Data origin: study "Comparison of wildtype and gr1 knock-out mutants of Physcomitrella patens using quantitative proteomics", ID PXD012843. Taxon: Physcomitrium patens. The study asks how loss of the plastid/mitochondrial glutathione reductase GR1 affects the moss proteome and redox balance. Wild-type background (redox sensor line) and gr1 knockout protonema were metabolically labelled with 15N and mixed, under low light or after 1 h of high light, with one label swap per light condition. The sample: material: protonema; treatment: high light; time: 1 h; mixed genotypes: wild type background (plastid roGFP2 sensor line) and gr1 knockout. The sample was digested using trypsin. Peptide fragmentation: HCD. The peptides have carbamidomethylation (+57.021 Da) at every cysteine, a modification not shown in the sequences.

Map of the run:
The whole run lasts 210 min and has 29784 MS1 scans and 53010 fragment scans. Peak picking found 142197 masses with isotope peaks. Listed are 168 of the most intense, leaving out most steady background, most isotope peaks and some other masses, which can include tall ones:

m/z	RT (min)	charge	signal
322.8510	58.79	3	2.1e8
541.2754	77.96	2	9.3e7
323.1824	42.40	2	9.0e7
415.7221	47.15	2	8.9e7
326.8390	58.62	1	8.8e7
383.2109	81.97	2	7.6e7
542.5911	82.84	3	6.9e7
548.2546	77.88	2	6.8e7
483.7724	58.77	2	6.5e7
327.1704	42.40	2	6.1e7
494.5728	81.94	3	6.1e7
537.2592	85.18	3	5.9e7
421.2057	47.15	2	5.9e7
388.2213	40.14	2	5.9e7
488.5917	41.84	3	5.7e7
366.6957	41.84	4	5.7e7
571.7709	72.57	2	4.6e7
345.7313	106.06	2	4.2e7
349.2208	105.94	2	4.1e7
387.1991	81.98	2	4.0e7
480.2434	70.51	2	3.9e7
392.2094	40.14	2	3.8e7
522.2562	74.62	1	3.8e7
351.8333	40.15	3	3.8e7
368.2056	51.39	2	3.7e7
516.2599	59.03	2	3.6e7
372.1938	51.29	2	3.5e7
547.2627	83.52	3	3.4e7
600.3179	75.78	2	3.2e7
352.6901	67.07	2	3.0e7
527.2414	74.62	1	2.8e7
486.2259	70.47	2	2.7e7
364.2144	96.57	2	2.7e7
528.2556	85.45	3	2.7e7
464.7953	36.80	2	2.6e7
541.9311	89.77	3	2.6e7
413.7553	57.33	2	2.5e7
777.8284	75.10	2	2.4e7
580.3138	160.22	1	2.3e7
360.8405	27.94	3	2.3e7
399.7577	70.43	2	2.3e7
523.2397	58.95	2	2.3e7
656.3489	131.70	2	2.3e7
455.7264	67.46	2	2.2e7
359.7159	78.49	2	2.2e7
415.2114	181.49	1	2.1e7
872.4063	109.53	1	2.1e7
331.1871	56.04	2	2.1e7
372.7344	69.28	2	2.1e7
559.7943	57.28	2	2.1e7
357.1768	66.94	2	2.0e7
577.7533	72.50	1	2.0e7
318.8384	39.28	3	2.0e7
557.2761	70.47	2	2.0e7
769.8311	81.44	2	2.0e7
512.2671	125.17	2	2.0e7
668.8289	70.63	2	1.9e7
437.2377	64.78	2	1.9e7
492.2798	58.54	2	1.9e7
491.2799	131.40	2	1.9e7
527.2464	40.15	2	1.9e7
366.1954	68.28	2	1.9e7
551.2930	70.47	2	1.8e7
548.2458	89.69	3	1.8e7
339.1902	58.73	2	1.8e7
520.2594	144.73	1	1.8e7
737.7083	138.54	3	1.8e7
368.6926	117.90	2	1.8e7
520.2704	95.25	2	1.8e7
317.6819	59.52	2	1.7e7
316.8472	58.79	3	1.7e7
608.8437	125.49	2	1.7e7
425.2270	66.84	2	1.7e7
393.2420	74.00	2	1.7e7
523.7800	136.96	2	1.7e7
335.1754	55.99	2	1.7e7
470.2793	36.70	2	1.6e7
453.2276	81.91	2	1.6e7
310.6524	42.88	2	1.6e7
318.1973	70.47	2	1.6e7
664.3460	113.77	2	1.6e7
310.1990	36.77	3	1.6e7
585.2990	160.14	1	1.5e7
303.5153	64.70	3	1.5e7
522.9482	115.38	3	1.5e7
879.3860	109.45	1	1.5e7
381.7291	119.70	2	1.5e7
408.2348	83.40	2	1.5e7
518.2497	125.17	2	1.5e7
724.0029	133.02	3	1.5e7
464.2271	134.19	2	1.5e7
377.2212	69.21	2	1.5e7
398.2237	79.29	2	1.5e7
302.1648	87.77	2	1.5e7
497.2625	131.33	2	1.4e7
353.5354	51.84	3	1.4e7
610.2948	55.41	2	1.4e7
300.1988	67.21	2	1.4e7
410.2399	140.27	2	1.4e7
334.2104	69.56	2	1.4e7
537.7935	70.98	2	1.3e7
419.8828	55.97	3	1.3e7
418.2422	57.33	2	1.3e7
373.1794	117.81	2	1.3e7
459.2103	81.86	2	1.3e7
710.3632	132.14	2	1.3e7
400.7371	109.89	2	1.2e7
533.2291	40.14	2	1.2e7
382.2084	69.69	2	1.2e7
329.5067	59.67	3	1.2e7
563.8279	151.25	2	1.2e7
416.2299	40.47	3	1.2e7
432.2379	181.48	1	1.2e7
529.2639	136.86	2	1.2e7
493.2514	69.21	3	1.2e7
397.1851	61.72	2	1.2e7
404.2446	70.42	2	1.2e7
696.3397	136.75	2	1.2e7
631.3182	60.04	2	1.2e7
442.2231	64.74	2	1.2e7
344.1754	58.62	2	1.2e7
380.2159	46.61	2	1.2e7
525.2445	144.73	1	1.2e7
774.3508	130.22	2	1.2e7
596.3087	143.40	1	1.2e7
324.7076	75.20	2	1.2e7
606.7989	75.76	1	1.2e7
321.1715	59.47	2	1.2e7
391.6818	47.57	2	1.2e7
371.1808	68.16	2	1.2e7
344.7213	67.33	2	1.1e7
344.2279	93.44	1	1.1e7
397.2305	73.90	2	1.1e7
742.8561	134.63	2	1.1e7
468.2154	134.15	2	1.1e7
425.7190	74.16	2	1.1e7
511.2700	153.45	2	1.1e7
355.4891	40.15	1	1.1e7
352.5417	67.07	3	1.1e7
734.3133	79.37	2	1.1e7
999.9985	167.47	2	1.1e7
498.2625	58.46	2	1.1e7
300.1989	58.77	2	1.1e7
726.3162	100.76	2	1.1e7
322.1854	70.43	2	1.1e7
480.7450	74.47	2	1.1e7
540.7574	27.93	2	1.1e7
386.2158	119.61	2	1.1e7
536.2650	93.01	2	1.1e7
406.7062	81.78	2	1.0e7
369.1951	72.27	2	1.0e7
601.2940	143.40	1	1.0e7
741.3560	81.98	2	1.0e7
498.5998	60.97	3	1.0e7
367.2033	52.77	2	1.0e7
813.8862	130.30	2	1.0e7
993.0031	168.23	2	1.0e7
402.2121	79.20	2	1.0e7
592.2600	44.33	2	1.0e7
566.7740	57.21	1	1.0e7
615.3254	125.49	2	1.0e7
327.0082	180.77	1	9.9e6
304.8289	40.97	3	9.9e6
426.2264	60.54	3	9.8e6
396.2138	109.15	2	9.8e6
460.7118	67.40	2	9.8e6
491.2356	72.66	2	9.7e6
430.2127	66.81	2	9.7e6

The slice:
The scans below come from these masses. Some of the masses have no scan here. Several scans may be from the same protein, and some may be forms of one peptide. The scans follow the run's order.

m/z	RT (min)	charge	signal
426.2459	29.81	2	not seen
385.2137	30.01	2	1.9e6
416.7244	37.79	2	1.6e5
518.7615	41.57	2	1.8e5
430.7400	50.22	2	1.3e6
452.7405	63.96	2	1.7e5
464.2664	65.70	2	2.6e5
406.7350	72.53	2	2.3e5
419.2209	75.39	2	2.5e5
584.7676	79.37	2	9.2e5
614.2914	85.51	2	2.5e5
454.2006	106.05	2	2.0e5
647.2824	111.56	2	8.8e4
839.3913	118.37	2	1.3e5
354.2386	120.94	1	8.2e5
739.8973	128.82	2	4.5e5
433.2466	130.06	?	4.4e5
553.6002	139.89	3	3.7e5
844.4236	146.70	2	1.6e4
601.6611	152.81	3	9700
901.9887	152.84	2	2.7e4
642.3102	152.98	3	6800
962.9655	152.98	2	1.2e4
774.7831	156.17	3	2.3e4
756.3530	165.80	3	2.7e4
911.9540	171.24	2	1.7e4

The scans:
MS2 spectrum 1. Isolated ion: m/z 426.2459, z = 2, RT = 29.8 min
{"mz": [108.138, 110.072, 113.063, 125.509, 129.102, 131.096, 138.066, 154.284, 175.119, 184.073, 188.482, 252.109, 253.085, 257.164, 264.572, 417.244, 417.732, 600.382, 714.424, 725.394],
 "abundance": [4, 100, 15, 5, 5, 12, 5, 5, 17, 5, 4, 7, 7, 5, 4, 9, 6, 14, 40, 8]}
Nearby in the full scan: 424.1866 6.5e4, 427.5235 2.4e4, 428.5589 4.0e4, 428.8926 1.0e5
Putative peptide: HNNLVVR
Conf.: 90%
Not ruled out: none
Fragment assignments: 110.072 (H immonium), 175.119 (y(1)), 252.109 (b(2)), 257.164 (y(2)-17), 417.244 (precursor-18^2), 417.732 (precursor-17^2), 600.382 (y(5)), 714.424 (y(6))

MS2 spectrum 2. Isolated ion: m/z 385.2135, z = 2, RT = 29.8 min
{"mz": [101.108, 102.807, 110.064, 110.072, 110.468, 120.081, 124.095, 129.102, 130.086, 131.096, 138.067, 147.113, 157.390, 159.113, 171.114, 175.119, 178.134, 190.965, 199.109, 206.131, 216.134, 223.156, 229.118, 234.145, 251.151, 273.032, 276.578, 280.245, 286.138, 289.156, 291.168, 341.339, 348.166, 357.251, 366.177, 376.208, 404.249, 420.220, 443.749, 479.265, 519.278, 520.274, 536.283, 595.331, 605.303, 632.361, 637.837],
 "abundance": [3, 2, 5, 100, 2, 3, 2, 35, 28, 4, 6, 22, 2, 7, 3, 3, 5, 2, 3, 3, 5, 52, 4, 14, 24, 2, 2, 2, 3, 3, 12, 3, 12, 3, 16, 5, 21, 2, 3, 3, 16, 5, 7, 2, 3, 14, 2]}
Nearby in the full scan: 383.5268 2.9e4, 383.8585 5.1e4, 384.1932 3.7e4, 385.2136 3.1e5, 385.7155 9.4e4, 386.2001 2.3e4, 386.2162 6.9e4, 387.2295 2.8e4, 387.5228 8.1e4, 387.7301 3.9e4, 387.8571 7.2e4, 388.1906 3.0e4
Putative peptide: HIDLGSK
Conf.: 99%
Not ruled out: none
Fragment assignments: 101.108 (K immonium), 110.072 (H immonium), 129.102 (y(1)-18), 130.086 (y(1)-17), 147.113 (y(1)), 171.114 (internal LG), 216.134 (y(2)-18), 223.156 (a(2)), 229.118 (internal ID), 234.145 (y(2)), 251.151 (b(2)), 286.138 (internal DLG), 291.168 (y(3)), 348.166 (b(3)-18), 366.177 (b(3)), 376.208 (precursor-18^2), 404.249 (y(4)), 479.265 (b(4)), 519.278 (y(5)), 536.283 (b(5)), 605.303 (b(6)-18), 632.361 (y(6))

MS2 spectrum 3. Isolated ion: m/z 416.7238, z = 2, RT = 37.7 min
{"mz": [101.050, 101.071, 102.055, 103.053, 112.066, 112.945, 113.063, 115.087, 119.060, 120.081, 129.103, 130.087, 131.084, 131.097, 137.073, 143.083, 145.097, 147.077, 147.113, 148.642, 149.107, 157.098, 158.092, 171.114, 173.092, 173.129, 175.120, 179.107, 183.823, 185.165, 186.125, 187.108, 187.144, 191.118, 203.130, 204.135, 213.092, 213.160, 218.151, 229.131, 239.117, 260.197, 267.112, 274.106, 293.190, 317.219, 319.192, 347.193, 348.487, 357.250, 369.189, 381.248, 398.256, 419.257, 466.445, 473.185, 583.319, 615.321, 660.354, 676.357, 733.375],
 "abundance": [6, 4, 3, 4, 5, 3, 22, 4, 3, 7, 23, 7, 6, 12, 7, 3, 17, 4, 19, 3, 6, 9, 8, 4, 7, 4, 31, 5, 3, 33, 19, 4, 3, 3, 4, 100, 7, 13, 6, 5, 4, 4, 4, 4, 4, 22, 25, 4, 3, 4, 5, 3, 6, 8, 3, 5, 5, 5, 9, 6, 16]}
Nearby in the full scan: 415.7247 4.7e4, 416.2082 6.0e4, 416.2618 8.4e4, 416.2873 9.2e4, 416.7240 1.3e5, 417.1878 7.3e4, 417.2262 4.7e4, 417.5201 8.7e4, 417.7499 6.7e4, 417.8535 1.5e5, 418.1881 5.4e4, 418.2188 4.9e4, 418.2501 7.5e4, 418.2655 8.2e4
Putative peptide: VGDTIEAK
Conf.: 85%
Not ruled out: none of these 15%
Fragment assignments: 102.055 (E immonium), 129.103 (a(2)), 130.087 (y(1)-17), 147.113 (y(1)), 157.098 (b(2)), 218.151 (y(2)), 347.193 (y(3)), 676.357 (y(6)), 733.375 (y(7))

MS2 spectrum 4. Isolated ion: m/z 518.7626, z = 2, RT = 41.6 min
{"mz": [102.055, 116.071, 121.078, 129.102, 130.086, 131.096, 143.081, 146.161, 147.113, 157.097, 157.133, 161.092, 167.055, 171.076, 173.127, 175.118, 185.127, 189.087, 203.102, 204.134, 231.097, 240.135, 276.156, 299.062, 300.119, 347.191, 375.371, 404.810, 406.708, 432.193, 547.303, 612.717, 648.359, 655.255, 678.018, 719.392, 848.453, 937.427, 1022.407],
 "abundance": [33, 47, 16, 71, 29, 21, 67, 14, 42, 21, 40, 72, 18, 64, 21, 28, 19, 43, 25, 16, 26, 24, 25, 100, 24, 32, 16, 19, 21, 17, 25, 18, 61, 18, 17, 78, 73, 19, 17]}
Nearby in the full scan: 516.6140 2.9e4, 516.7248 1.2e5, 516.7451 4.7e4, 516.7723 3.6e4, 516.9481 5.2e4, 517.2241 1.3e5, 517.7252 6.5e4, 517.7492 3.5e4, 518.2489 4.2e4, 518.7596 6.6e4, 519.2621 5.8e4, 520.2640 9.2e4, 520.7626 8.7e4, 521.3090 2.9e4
Putative peptide: STEATSLAEK
Conf.: 99%
Not ruled out: none
Fragment assignments: 102.055 (E immonium), 129.102 (y(1)-18), 130.086 (y(1)-17), 147.113 (y(1)), 157.133 (internal LA-28), 161.092 (a(2)), 171.076 (b(2)-18), 185.127 (internal LA), 189.087 (b(2)), 203.102 (internal TE-28), 231.097 (internal TE), 276.156 (y(2)), 300.119 (b(3)-18), 347.191 (y(3)), 547.303 (y(5)), 648.359 (y(6)), 719.392 (y(7)), 848.453 (y(8))

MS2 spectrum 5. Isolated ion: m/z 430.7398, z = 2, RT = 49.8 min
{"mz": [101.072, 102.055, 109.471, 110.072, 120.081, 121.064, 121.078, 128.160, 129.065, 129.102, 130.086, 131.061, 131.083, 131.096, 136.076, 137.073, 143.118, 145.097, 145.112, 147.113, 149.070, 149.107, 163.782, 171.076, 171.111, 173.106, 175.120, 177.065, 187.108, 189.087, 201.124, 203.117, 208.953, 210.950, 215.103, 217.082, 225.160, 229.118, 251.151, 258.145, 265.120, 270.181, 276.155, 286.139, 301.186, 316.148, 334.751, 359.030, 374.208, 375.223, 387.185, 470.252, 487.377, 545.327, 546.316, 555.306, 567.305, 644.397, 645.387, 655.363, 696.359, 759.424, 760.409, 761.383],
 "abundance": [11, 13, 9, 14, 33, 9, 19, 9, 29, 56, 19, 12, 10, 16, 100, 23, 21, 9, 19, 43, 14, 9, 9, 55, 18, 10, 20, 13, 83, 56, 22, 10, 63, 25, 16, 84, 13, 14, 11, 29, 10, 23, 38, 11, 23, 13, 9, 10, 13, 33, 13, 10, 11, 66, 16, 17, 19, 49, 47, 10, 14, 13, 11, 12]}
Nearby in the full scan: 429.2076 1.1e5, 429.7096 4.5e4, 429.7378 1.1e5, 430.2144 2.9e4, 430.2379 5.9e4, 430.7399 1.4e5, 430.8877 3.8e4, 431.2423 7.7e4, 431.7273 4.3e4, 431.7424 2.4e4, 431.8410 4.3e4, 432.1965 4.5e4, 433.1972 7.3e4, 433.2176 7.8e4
Putative peptide: TDVAVVEK
Conf.: 99%
Not ruled out: none
Fragment assignments: 102.055 (E immonium), 129.102 (y(1)-18), 130.086 (y(1)-17), 147.113 (y(1)), 189.087 (a(2)), 217.082 (b(2)), 258.145 (y(2)-18), 270.181 (internal VAV), 276.155 (y(2)), 286.139 (internal DVA), 316.148 (b(3)), 375.223 (y(3)), 387.185 (b(4)), 545.327 (y(5)), 644.397 (y(6)), 696.359 (b(7)-18), 759.424 (y(7))

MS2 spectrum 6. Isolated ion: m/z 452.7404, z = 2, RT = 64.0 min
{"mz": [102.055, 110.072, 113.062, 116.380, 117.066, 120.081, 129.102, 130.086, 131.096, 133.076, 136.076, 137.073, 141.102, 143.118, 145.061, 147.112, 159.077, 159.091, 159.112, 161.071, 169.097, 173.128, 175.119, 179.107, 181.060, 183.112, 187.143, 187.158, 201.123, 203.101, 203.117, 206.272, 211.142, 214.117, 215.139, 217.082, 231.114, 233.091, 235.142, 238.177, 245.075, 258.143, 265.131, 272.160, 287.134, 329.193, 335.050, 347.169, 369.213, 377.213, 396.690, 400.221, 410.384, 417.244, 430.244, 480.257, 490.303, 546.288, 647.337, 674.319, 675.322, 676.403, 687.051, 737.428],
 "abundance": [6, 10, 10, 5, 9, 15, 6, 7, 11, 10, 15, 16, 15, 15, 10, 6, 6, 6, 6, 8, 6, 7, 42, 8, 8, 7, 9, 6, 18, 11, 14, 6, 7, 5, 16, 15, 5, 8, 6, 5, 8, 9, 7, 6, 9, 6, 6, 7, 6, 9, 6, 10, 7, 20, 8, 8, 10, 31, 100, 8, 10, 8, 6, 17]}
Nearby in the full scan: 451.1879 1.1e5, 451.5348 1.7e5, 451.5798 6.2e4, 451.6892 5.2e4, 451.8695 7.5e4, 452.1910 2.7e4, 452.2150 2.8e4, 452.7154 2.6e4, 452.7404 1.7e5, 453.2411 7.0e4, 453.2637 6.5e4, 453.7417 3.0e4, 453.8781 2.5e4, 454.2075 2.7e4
Putative peptide: SGITEIER
Conf.: 95%
Not ruled out: none
Fragment assignments: 102.055 (E immonium), 117.066 (a(2)), 145.061 (b(2)), 175.119 (y(1)), 258.143 (b(3)), 265.131 (y(4)-17^2), 272.160 (internal GIT), 287.134 (y(2)-17), 400.221 (y(3)-17), 417.244 (y(3)), 546.288 (y(4)), 647.337 (y(5))

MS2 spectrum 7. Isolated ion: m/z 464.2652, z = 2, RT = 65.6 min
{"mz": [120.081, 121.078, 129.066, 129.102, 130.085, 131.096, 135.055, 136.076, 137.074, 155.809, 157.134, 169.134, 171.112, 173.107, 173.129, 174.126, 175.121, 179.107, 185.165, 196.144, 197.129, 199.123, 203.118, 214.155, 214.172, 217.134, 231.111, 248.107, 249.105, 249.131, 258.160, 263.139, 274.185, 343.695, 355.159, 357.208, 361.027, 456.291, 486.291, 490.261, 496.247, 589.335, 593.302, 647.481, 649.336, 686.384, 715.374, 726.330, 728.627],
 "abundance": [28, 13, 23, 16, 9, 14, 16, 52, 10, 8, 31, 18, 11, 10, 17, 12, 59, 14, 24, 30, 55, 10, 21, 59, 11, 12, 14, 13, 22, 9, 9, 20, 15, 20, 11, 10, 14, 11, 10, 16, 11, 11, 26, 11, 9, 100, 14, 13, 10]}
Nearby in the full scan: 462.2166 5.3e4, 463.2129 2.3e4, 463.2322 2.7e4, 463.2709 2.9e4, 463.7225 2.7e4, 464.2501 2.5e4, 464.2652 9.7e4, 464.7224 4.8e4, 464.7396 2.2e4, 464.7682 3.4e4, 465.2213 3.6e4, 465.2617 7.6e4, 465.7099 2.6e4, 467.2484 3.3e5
Putative peptide: QIPVSEVR
Conf.: 98%
Not ruled out: none
Fragment assignments: 175.121 (y(1)), 214.155 (a(2)), 274.185 (y(2)), 343.695 (y(6)^2), 490.261 (y(4)), 589.335 (y(5)), 686.384 (y(6))

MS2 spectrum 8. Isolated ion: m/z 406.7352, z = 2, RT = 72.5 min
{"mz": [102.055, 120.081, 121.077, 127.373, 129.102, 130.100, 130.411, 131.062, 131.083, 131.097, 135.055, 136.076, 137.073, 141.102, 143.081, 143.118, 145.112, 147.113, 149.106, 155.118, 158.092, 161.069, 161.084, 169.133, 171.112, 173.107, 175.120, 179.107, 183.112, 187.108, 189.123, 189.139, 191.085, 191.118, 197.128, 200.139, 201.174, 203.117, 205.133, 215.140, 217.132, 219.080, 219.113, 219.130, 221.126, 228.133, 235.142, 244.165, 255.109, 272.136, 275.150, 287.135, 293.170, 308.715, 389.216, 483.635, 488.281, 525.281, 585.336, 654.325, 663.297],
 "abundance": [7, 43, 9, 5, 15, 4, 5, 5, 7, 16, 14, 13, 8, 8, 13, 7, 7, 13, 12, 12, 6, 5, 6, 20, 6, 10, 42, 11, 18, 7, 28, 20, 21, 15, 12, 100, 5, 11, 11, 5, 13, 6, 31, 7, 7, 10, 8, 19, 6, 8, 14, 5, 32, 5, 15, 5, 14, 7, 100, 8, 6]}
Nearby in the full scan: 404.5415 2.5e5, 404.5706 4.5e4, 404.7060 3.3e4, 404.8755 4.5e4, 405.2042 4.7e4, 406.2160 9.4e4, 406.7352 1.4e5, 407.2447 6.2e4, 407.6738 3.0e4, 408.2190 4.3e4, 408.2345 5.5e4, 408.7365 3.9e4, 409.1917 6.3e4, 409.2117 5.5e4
Putative peptide: NIPVVDR
Conf.: 35%
Not ruled out: none of these 65%
Fragment assignments: 158.092 (y(1)-17), 175.120 (y(1)), 200.139 (a(2)), 228.133 (b(2)), 272.136 (y(2)-18), 293.170 (y(5)^2), 389.216 (y(3)), 488.281 (y(4)), 585.336 (y(5))

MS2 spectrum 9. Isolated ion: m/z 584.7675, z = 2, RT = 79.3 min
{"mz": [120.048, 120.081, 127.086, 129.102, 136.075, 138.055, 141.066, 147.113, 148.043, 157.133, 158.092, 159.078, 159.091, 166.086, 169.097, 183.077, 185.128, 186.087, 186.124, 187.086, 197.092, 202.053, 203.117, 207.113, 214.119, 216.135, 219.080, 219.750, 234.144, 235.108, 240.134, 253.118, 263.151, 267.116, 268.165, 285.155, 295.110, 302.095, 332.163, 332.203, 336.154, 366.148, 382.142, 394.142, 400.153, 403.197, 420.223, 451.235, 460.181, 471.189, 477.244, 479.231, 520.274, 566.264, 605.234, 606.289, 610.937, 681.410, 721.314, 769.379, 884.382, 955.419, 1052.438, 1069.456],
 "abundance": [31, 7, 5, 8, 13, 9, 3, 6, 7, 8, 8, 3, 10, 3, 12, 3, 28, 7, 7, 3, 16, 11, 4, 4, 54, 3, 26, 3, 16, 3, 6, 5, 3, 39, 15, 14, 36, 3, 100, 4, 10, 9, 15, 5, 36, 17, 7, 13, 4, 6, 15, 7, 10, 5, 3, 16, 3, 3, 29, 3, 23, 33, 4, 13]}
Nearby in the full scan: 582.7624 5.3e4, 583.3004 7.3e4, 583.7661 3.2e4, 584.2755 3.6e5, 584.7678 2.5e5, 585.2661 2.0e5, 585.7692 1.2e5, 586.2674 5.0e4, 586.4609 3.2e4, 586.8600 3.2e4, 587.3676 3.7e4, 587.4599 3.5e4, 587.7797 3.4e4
Putative peptide: VNAYDEGWSK
Conf.: 98%
Not ruled out: none
Fragment assignments: 129.102 (y(1)-18), 136.075 (Y immonium), 147.113 (y(1)), 159.091 (W immonium), 186.124 (a(2)), 197.092 (b(2)-17), 214.119 (b(2)), 216.135 (y(2)-18), 234.144 (y(2)), 285.155 (b(3)), 302.095 (internal DEG), 403.197 (y(3)-17), 420.223 (y(3)), 460.181 (internal EGWS), 477.244 (y(4)), 606.289 (y(5)), 721.314 (y(6)), 884.382 (y(7)), 955.419 (y(8)), 1052.438 (y(9)-17), 1069.456 (y(9))

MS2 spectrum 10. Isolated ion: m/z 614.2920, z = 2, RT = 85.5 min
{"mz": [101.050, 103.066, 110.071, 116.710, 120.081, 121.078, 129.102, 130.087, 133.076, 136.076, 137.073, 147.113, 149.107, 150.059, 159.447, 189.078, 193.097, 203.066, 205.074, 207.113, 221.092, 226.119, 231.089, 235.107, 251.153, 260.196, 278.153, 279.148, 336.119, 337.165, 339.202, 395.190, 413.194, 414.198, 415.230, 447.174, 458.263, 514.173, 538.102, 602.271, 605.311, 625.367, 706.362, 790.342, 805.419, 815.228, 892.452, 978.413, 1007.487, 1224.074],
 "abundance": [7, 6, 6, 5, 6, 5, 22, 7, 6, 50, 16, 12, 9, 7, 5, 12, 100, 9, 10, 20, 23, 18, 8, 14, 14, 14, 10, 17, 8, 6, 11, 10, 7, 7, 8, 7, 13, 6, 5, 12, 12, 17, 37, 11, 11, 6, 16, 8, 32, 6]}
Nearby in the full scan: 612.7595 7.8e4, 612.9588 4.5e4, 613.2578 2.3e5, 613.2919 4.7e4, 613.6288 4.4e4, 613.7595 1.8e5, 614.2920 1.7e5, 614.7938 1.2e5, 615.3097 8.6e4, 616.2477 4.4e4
Putative peptide: GYDSVTTEDLK
Conf.: 99%
Not ruled out: none
Fragment assignments: 129.102 (y(1)-18), 130.087 (y(1)-17), 136.076 (Y immonium), 147.113 (y(1)), 193.097 (a(2)), 203.066 (internal DS), 221.092 (b(2)), 260.196 (y(2)), 336.119 (b(3)), 447.174 (internal TTED), 605.311 (y(5)), 706.362 (y(6)), 805.419 (y(7)), 892.452 (y(8)), 1007.487 (y(9))

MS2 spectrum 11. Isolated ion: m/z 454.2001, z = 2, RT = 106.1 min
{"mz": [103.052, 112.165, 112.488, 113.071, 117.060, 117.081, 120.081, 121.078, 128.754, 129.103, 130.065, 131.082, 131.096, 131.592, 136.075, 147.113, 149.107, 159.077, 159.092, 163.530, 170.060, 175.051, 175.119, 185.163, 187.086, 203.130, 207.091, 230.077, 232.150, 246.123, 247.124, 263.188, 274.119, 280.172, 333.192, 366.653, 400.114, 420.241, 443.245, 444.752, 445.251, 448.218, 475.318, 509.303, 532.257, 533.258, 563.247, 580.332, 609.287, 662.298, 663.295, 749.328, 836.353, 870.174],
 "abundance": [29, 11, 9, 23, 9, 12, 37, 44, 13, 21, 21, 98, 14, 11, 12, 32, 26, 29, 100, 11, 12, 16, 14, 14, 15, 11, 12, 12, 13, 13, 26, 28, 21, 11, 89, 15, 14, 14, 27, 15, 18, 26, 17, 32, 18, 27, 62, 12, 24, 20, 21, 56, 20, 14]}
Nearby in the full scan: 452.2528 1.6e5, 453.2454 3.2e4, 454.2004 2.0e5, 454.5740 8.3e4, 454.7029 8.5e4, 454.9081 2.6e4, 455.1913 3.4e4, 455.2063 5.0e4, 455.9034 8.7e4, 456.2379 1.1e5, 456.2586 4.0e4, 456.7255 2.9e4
Putative peptide: ASWDDWK
Conf.: 99%
Not ruled out: none
Fragment assignments: 129.103 (y(1)-18), 131.082 (a(2)), 147.113 (y(1)), 159.077 (b(2)), 159.092 (W immonium), 333.192 (y(2)), 366.653 (y(5)-17^2), 448.218 (y(3)), 563.247 (y(4)), 749.328 (y(5)), 836.353 (y(6))

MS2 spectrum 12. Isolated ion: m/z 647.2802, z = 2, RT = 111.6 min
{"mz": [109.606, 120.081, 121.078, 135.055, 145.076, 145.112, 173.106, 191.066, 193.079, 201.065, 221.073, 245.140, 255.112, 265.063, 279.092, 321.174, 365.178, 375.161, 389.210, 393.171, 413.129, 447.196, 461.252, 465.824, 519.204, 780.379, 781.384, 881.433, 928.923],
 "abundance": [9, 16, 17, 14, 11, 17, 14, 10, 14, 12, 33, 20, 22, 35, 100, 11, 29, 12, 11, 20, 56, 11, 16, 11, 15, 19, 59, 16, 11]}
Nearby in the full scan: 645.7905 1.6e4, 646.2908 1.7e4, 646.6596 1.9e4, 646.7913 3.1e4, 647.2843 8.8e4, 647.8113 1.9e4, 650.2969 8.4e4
Putative peptide: not identified

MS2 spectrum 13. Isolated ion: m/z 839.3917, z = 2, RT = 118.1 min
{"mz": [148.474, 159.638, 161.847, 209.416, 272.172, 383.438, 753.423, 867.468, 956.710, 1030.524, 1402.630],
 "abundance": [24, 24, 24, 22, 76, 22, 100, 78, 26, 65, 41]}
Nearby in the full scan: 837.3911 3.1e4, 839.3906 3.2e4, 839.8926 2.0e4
Putative peptide: SSTGDEAYNPDGLVPR
Conf.: 90%
Not ruled out: none
Fragment assignments: 272.172 (y(2)), 753.423 (y(7)), 867.468 (y(8)), 1030.524 (y(9))

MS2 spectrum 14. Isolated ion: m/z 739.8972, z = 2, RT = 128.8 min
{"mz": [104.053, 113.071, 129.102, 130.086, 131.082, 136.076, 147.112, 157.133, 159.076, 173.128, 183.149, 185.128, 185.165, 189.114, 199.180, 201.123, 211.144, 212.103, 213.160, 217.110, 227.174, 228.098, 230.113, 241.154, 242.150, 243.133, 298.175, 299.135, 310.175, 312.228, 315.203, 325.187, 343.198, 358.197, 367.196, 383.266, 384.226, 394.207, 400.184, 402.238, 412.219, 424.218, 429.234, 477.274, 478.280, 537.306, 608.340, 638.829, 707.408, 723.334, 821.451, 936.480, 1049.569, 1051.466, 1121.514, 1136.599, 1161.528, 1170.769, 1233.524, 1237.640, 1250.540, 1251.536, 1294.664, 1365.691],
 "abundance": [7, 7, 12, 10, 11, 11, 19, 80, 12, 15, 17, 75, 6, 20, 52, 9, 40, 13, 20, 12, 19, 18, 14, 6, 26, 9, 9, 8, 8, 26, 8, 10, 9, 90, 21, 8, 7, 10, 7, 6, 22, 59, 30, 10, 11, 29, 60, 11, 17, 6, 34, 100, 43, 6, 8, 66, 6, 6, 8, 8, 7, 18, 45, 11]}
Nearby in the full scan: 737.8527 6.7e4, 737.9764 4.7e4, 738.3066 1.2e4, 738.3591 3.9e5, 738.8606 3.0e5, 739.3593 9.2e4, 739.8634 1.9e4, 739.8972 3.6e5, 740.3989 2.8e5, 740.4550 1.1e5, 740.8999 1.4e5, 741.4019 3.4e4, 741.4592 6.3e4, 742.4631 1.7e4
Putative peptide: LAGTSIDNVALGGYK
Conf.: 99%
Not ruled out: none
Fragment assignments: 129.102 (y(1)-18), 130.086 (y(1)-17), 131.082 (internal GT-28), 136.076 (Y immonium), 147.112 (y(1)), 157.133 (a(2)), 159.076 (internal GT), 173.128 (internal SI-28), 185.128 (b(2)), 201.123 (internal SI), 212.103 (internal AGT-18), 230.113 (internal AGT), 242.150 (b(3)), 310.175 (y(2)), 315.203 (a(4)), 325.187 (b(4)-18), 343.198 (b(4)), 367.196 (y(3)), 400.184 (internal DNVA), 412.219 (b(5)-18), 424.218 (y(4)), 537.306 (y(5)), 608.340 (y(6)), 638.829 (y(13)-18^2), 707.408 (y(7)), 821.451 (y(8)), 936.480 (y(9)), 1049.569 (y(10)), 1136.599 (y(11)), 1237.640 (y(12)), 1294.664 (y(13)), 1365.691 (y(14))

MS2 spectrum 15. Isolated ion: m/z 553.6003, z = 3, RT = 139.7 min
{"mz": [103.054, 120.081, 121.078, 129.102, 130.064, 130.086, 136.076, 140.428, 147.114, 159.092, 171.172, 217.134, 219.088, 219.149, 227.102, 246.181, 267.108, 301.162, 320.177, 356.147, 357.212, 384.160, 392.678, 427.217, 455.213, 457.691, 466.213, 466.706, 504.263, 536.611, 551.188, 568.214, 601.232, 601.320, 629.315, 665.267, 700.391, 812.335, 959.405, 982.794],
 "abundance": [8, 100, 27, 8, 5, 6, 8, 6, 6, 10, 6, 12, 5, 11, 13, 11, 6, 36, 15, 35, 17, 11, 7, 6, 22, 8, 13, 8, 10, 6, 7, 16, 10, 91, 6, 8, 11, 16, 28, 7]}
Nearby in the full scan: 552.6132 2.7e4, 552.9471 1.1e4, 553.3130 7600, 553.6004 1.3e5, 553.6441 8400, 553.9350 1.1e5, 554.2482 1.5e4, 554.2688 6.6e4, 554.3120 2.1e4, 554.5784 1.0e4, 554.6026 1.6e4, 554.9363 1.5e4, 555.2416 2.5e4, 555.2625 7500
Putative peptide: WDHEPFFVPEEVK
Conf.: 99%
Not ruled out: none
Fragment assignments: 120.081 (F immonium), 129.102 (y(1)-18), 130.086 (y(1)-17), 147.114 (y(1)), 159.092 (W immonium), 227.102 (internal EP), 246.181 (y(2)), 267.108 (internal HE), 301.162 (y(5)^2), 356.147 (internal PEE), 357.212 (y(3)-18), 455.213 (internal VPEE), 504.263 (y(4)), 568.214 (b(4)), 601.320 (y(5)), 665.267 (b(5)), 700.391 (y(6)), 812.335 (b(6)), 959.405 (b(7))

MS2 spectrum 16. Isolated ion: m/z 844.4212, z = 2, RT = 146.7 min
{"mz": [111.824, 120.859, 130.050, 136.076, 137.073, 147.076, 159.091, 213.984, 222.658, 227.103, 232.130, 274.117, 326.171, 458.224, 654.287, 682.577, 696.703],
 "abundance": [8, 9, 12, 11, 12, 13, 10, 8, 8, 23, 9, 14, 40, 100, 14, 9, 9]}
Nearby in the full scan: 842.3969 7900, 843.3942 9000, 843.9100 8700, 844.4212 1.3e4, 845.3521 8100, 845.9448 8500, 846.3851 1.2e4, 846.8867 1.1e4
Putative peptide: EGGTLLNCGKSLPQDV
Conf.: 45%
Not ruled out: none of these 55%
Fragment assignments: 458.224 (b(5))

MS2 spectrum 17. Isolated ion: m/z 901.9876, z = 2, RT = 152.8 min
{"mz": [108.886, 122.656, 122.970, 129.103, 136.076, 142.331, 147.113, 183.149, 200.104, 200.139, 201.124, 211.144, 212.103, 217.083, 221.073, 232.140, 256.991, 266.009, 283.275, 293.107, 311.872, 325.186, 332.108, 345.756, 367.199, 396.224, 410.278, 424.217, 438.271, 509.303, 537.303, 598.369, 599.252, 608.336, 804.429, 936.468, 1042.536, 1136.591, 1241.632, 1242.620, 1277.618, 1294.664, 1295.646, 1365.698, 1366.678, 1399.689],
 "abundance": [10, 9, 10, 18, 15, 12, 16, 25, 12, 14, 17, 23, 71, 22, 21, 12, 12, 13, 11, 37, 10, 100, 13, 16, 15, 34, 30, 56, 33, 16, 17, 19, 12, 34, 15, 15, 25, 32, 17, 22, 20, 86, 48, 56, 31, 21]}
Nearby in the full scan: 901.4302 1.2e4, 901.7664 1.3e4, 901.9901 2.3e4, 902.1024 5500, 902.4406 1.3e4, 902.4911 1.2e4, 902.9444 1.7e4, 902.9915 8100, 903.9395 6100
Relative to scan 14, this peptide measures about 324.18 Da heavier. Shared peaks include that scan's y(3), y(4), y(5), y(6), y(9), y(11), y(13) and y(14). Moved by the same mass: that scan's b(2) to 509.303 (b(5) here).
Putative peptide: LPNLAGTSIDNVALGGYK
Conf.: 99%
Not ruled out: none
Fragment assignments: 129.103 (y(1)-18), 136.076 (Y immonium), 147.113 (y(1)), 183.149 (a(2)), 201.124 (internal SI), 211.144 (b(2)), 212.103 (internal PN), 325.186 (b(3)), 367.199 (y(3)), 396.224 (internal PNLA), 410.278 (a(4)), 424.217 (y(4)), 438.271 (b(4)), 509.303 (b(5)), 537.303 (y(5)), 608.336 (y(6)), 804.429 (y(8)-17), 936.468 (y(9)), 1136.591 (y(11)), 1277.618 (y(13)-17), 1294.664 (y(13)), 1365.698 (y(14))

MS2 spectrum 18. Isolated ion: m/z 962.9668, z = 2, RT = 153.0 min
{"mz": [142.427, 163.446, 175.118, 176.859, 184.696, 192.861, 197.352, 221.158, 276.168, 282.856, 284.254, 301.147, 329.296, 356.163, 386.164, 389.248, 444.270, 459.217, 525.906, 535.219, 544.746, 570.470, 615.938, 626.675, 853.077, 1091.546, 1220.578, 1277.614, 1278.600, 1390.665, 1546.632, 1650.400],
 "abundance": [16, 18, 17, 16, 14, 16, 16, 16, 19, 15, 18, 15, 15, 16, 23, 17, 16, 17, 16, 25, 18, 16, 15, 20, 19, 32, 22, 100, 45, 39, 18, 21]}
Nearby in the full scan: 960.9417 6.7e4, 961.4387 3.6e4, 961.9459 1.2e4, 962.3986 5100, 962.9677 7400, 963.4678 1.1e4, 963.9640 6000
Putative peptide: SSTQMIGESCINDLLTR
Conf.: 90%
Not ruled out: none
Fragment assignments: 175.118 (y(1)), 276.168 (y(2)), 386.164 (b(4)-18), 389.248 (y(3)), 535.219 (b(5)), 1091.546 (y(9)), 1220.578 (y(10)), 1277.614 (y(11))

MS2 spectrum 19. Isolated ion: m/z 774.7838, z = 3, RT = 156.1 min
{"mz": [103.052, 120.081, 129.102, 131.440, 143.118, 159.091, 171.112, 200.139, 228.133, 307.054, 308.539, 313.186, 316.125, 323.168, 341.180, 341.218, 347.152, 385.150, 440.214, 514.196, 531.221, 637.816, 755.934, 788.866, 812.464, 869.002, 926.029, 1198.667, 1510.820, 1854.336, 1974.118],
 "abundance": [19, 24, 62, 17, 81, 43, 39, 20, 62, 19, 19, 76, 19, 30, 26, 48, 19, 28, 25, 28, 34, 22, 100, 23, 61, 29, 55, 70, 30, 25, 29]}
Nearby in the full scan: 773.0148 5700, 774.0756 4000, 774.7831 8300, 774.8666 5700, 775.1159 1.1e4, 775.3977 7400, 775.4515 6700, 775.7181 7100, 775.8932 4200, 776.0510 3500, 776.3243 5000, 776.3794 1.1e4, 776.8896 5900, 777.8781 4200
Putative peptide: GISTINILPSKPGVNESIELLK
Conf.: 90%
Not ruled out: none
Fragment assignments: 129.102 (y(1)-18), 143.118 (a(2)), 171.112 (b(2)), 200.139 (internal IN-28), 228.133 (internal IN), 313.186 (internal PSK), 341.180 (b(4)-18), 341.218 (internal INI), 755.934 (y(14)^2), 812.464 (y(15)^2), 869.002 (y(16)^2), 926.029 (y(17)^2), 1198.667 (y(11)), 1510.820 (y(14))

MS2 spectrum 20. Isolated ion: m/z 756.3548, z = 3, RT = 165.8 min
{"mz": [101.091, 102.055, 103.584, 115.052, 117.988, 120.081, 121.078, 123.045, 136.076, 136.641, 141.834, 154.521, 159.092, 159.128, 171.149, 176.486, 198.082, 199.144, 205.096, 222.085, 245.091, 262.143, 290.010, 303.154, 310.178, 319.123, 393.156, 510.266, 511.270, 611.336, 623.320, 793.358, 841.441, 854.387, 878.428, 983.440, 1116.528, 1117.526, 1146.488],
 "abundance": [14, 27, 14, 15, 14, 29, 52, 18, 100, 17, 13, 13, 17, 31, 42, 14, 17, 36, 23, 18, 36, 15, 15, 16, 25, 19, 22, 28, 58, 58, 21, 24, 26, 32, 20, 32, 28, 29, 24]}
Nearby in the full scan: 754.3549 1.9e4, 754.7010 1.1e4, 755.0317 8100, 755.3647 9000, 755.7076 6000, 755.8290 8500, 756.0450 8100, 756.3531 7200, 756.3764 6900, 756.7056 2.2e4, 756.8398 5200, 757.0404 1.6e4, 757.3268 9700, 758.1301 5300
Putative peptide: VVSFVCWELYEEQSAEYK at M+1
Conf.: 90%
Not ruled out: none
Fragment assignments: 102.055 (E immonium), 120.081 (F immonium), 136.076 (Y immonium), 159.092 (W immonium), 171.149 (a(2)), 199.144 (b(2)), 310.178 (y(2)), 510.266 (y(4)), 511.270 (y(4) 13C), 854.387 (y(7)), 878.428 (b(7)), 983.440 (y(8)), 1146.488 (y(9))

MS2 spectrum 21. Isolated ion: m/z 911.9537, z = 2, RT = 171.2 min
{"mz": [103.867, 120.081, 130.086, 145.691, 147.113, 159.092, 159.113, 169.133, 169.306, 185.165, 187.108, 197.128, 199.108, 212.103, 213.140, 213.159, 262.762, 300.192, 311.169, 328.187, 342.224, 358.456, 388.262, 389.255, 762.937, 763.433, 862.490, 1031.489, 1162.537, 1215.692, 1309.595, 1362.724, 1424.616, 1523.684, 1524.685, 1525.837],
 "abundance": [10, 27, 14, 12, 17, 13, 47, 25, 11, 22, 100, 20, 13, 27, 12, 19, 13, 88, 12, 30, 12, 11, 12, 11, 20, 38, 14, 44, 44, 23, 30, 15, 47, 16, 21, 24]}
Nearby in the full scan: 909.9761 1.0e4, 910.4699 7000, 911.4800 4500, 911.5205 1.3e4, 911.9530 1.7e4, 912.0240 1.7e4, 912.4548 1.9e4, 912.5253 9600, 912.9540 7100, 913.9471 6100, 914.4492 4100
Putative peptide: SVIVDFMDDDLNAGLAK
Conf.: 99%
Not ruled out: none
Fragment assignments: 120.081 (F immonium), 130.086 (y(1)-17), 147.113 (y(1)), 159.113 (a(2)), 185.165 (internal VI-28), 187.108 (b(2)), 213.159 (internal VI), 300.192 (b(3)), 328.187 (internal IVD), 388.262 (y(4)), 1031.489 (y(10)), 1162.537 (y(11)), 1309.595 (y(12)), 1424.616 (y(13)), 1523.684 (y(14)), 1524.685 (y(14) 13C)

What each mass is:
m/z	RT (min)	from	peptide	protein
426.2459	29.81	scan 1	HNNLVVR	Nia1;1
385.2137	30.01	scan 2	HIDLGSK	transketolase (A0A2K1KHY8)
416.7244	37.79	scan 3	VGDTIEAK	Nia1;1
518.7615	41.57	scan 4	STEATSLAEK	Alcohol dehydrogenase-like C-terminal domain-containing protein (A9RSM1)
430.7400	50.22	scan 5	TDVAVVEK	transketolase (A0A2K1KHY8)
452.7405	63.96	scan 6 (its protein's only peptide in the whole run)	SGITEIER	3-oxoacyl-[acyl-carrier-protein] synthase I, chloroplastic (A0A7I4CYI8) (rests on one peptide)
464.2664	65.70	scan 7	QIPVSEVR	Nia1;1
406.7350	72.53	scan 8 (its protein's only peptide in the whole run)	NIPVVDR (only a guess)	Histone deacetylase complex subunit SAP18 (A0A2K1JJ56), if the peptide is right (rests on one peptide)
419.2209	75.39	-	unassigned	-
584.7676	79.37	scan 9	VNAYDEGWSK	DUF1118 domain-containing protein (A0A2K1IF16)
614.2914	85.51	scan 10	GYDSVTTEDLK	transketolase (A0A2K1KHY8)
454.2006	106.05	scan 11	ASWDDWK	Nia1;1
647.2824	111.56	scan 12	unassigned	-
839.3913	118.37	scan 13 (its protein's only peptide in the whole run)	SSTGDEAYNPDGLVPR	HEMB (rests on one peptide)
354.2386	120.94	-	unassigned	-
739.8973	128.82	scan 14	LAGTSIDNVALGGYK	transketolase (A0A2K1KHY8)
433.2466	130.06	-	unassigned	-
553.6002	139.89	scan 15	WDHEPFFVPEEVK	transketolase (A0A2K1KHY8)
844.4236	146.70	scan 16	EGGTLLNCGKSLPQDV (only a guess)	Alcohol dehydrogenase-like C-terminal domain-containing protein (A9RSM1), if the peptide is right
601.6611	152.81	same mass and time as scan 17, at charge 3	LPNLAGTSIDNVALGGYK	transketolase (A0A2K1KHY8)
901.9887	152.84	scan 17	LPNLAGTSIDNVALGGYK	transketolase (A0A2K1KHY8)
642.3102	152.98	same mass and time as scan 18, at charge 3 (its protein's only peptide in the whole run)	SSTQMIGESCINDLLTR	atp4 (rests on one peptide)
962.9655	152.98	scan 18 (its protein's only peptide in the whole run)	SSTQMIGESCINDLLTR	atp4 (rests on one peptide)
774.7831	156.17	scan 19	GISTINILPSKPGVNESIELLK	Alcohol dehydrogenase-like C-terminal domain-containing protein (A9RSM1)
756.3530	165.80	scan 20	VVSFVCWELYEEQSAEYK at M+1	transketolase (A0A2K1KHY8)
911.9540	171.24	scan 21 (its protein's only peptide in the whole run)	SVIVDFMDDDLNAGLAK	Uncharacterized protein (A9RZJ1) (rests on one peptide)

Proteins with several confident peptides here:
- Scans 1, 3, 7 and 11: 4 peptides of Nitrate reductase (Nia1;1, Q4LEW9). These scans cover residues 142-148, 529-536, 732-739 and 819-825 of its 891 residues.
- Scans 2, 5, 10, 14, 15, 17 and 20: 7 peptides of transketolase (LOC112282252, A0A2K1KHY8). These scans cover residues 84-91, 164-174, 366-378, 384-390, 609-626 and 666-683 of its 751 residues.
- Scans 4 and 19: 2 peptides of Alcohol dehydrogenase-like C-terminal domain-containing protein (LOC112294632, A9RSM1). These scans cover residues 25-34 and 68-89 of its 179 residues. Scan 16 may belong here too.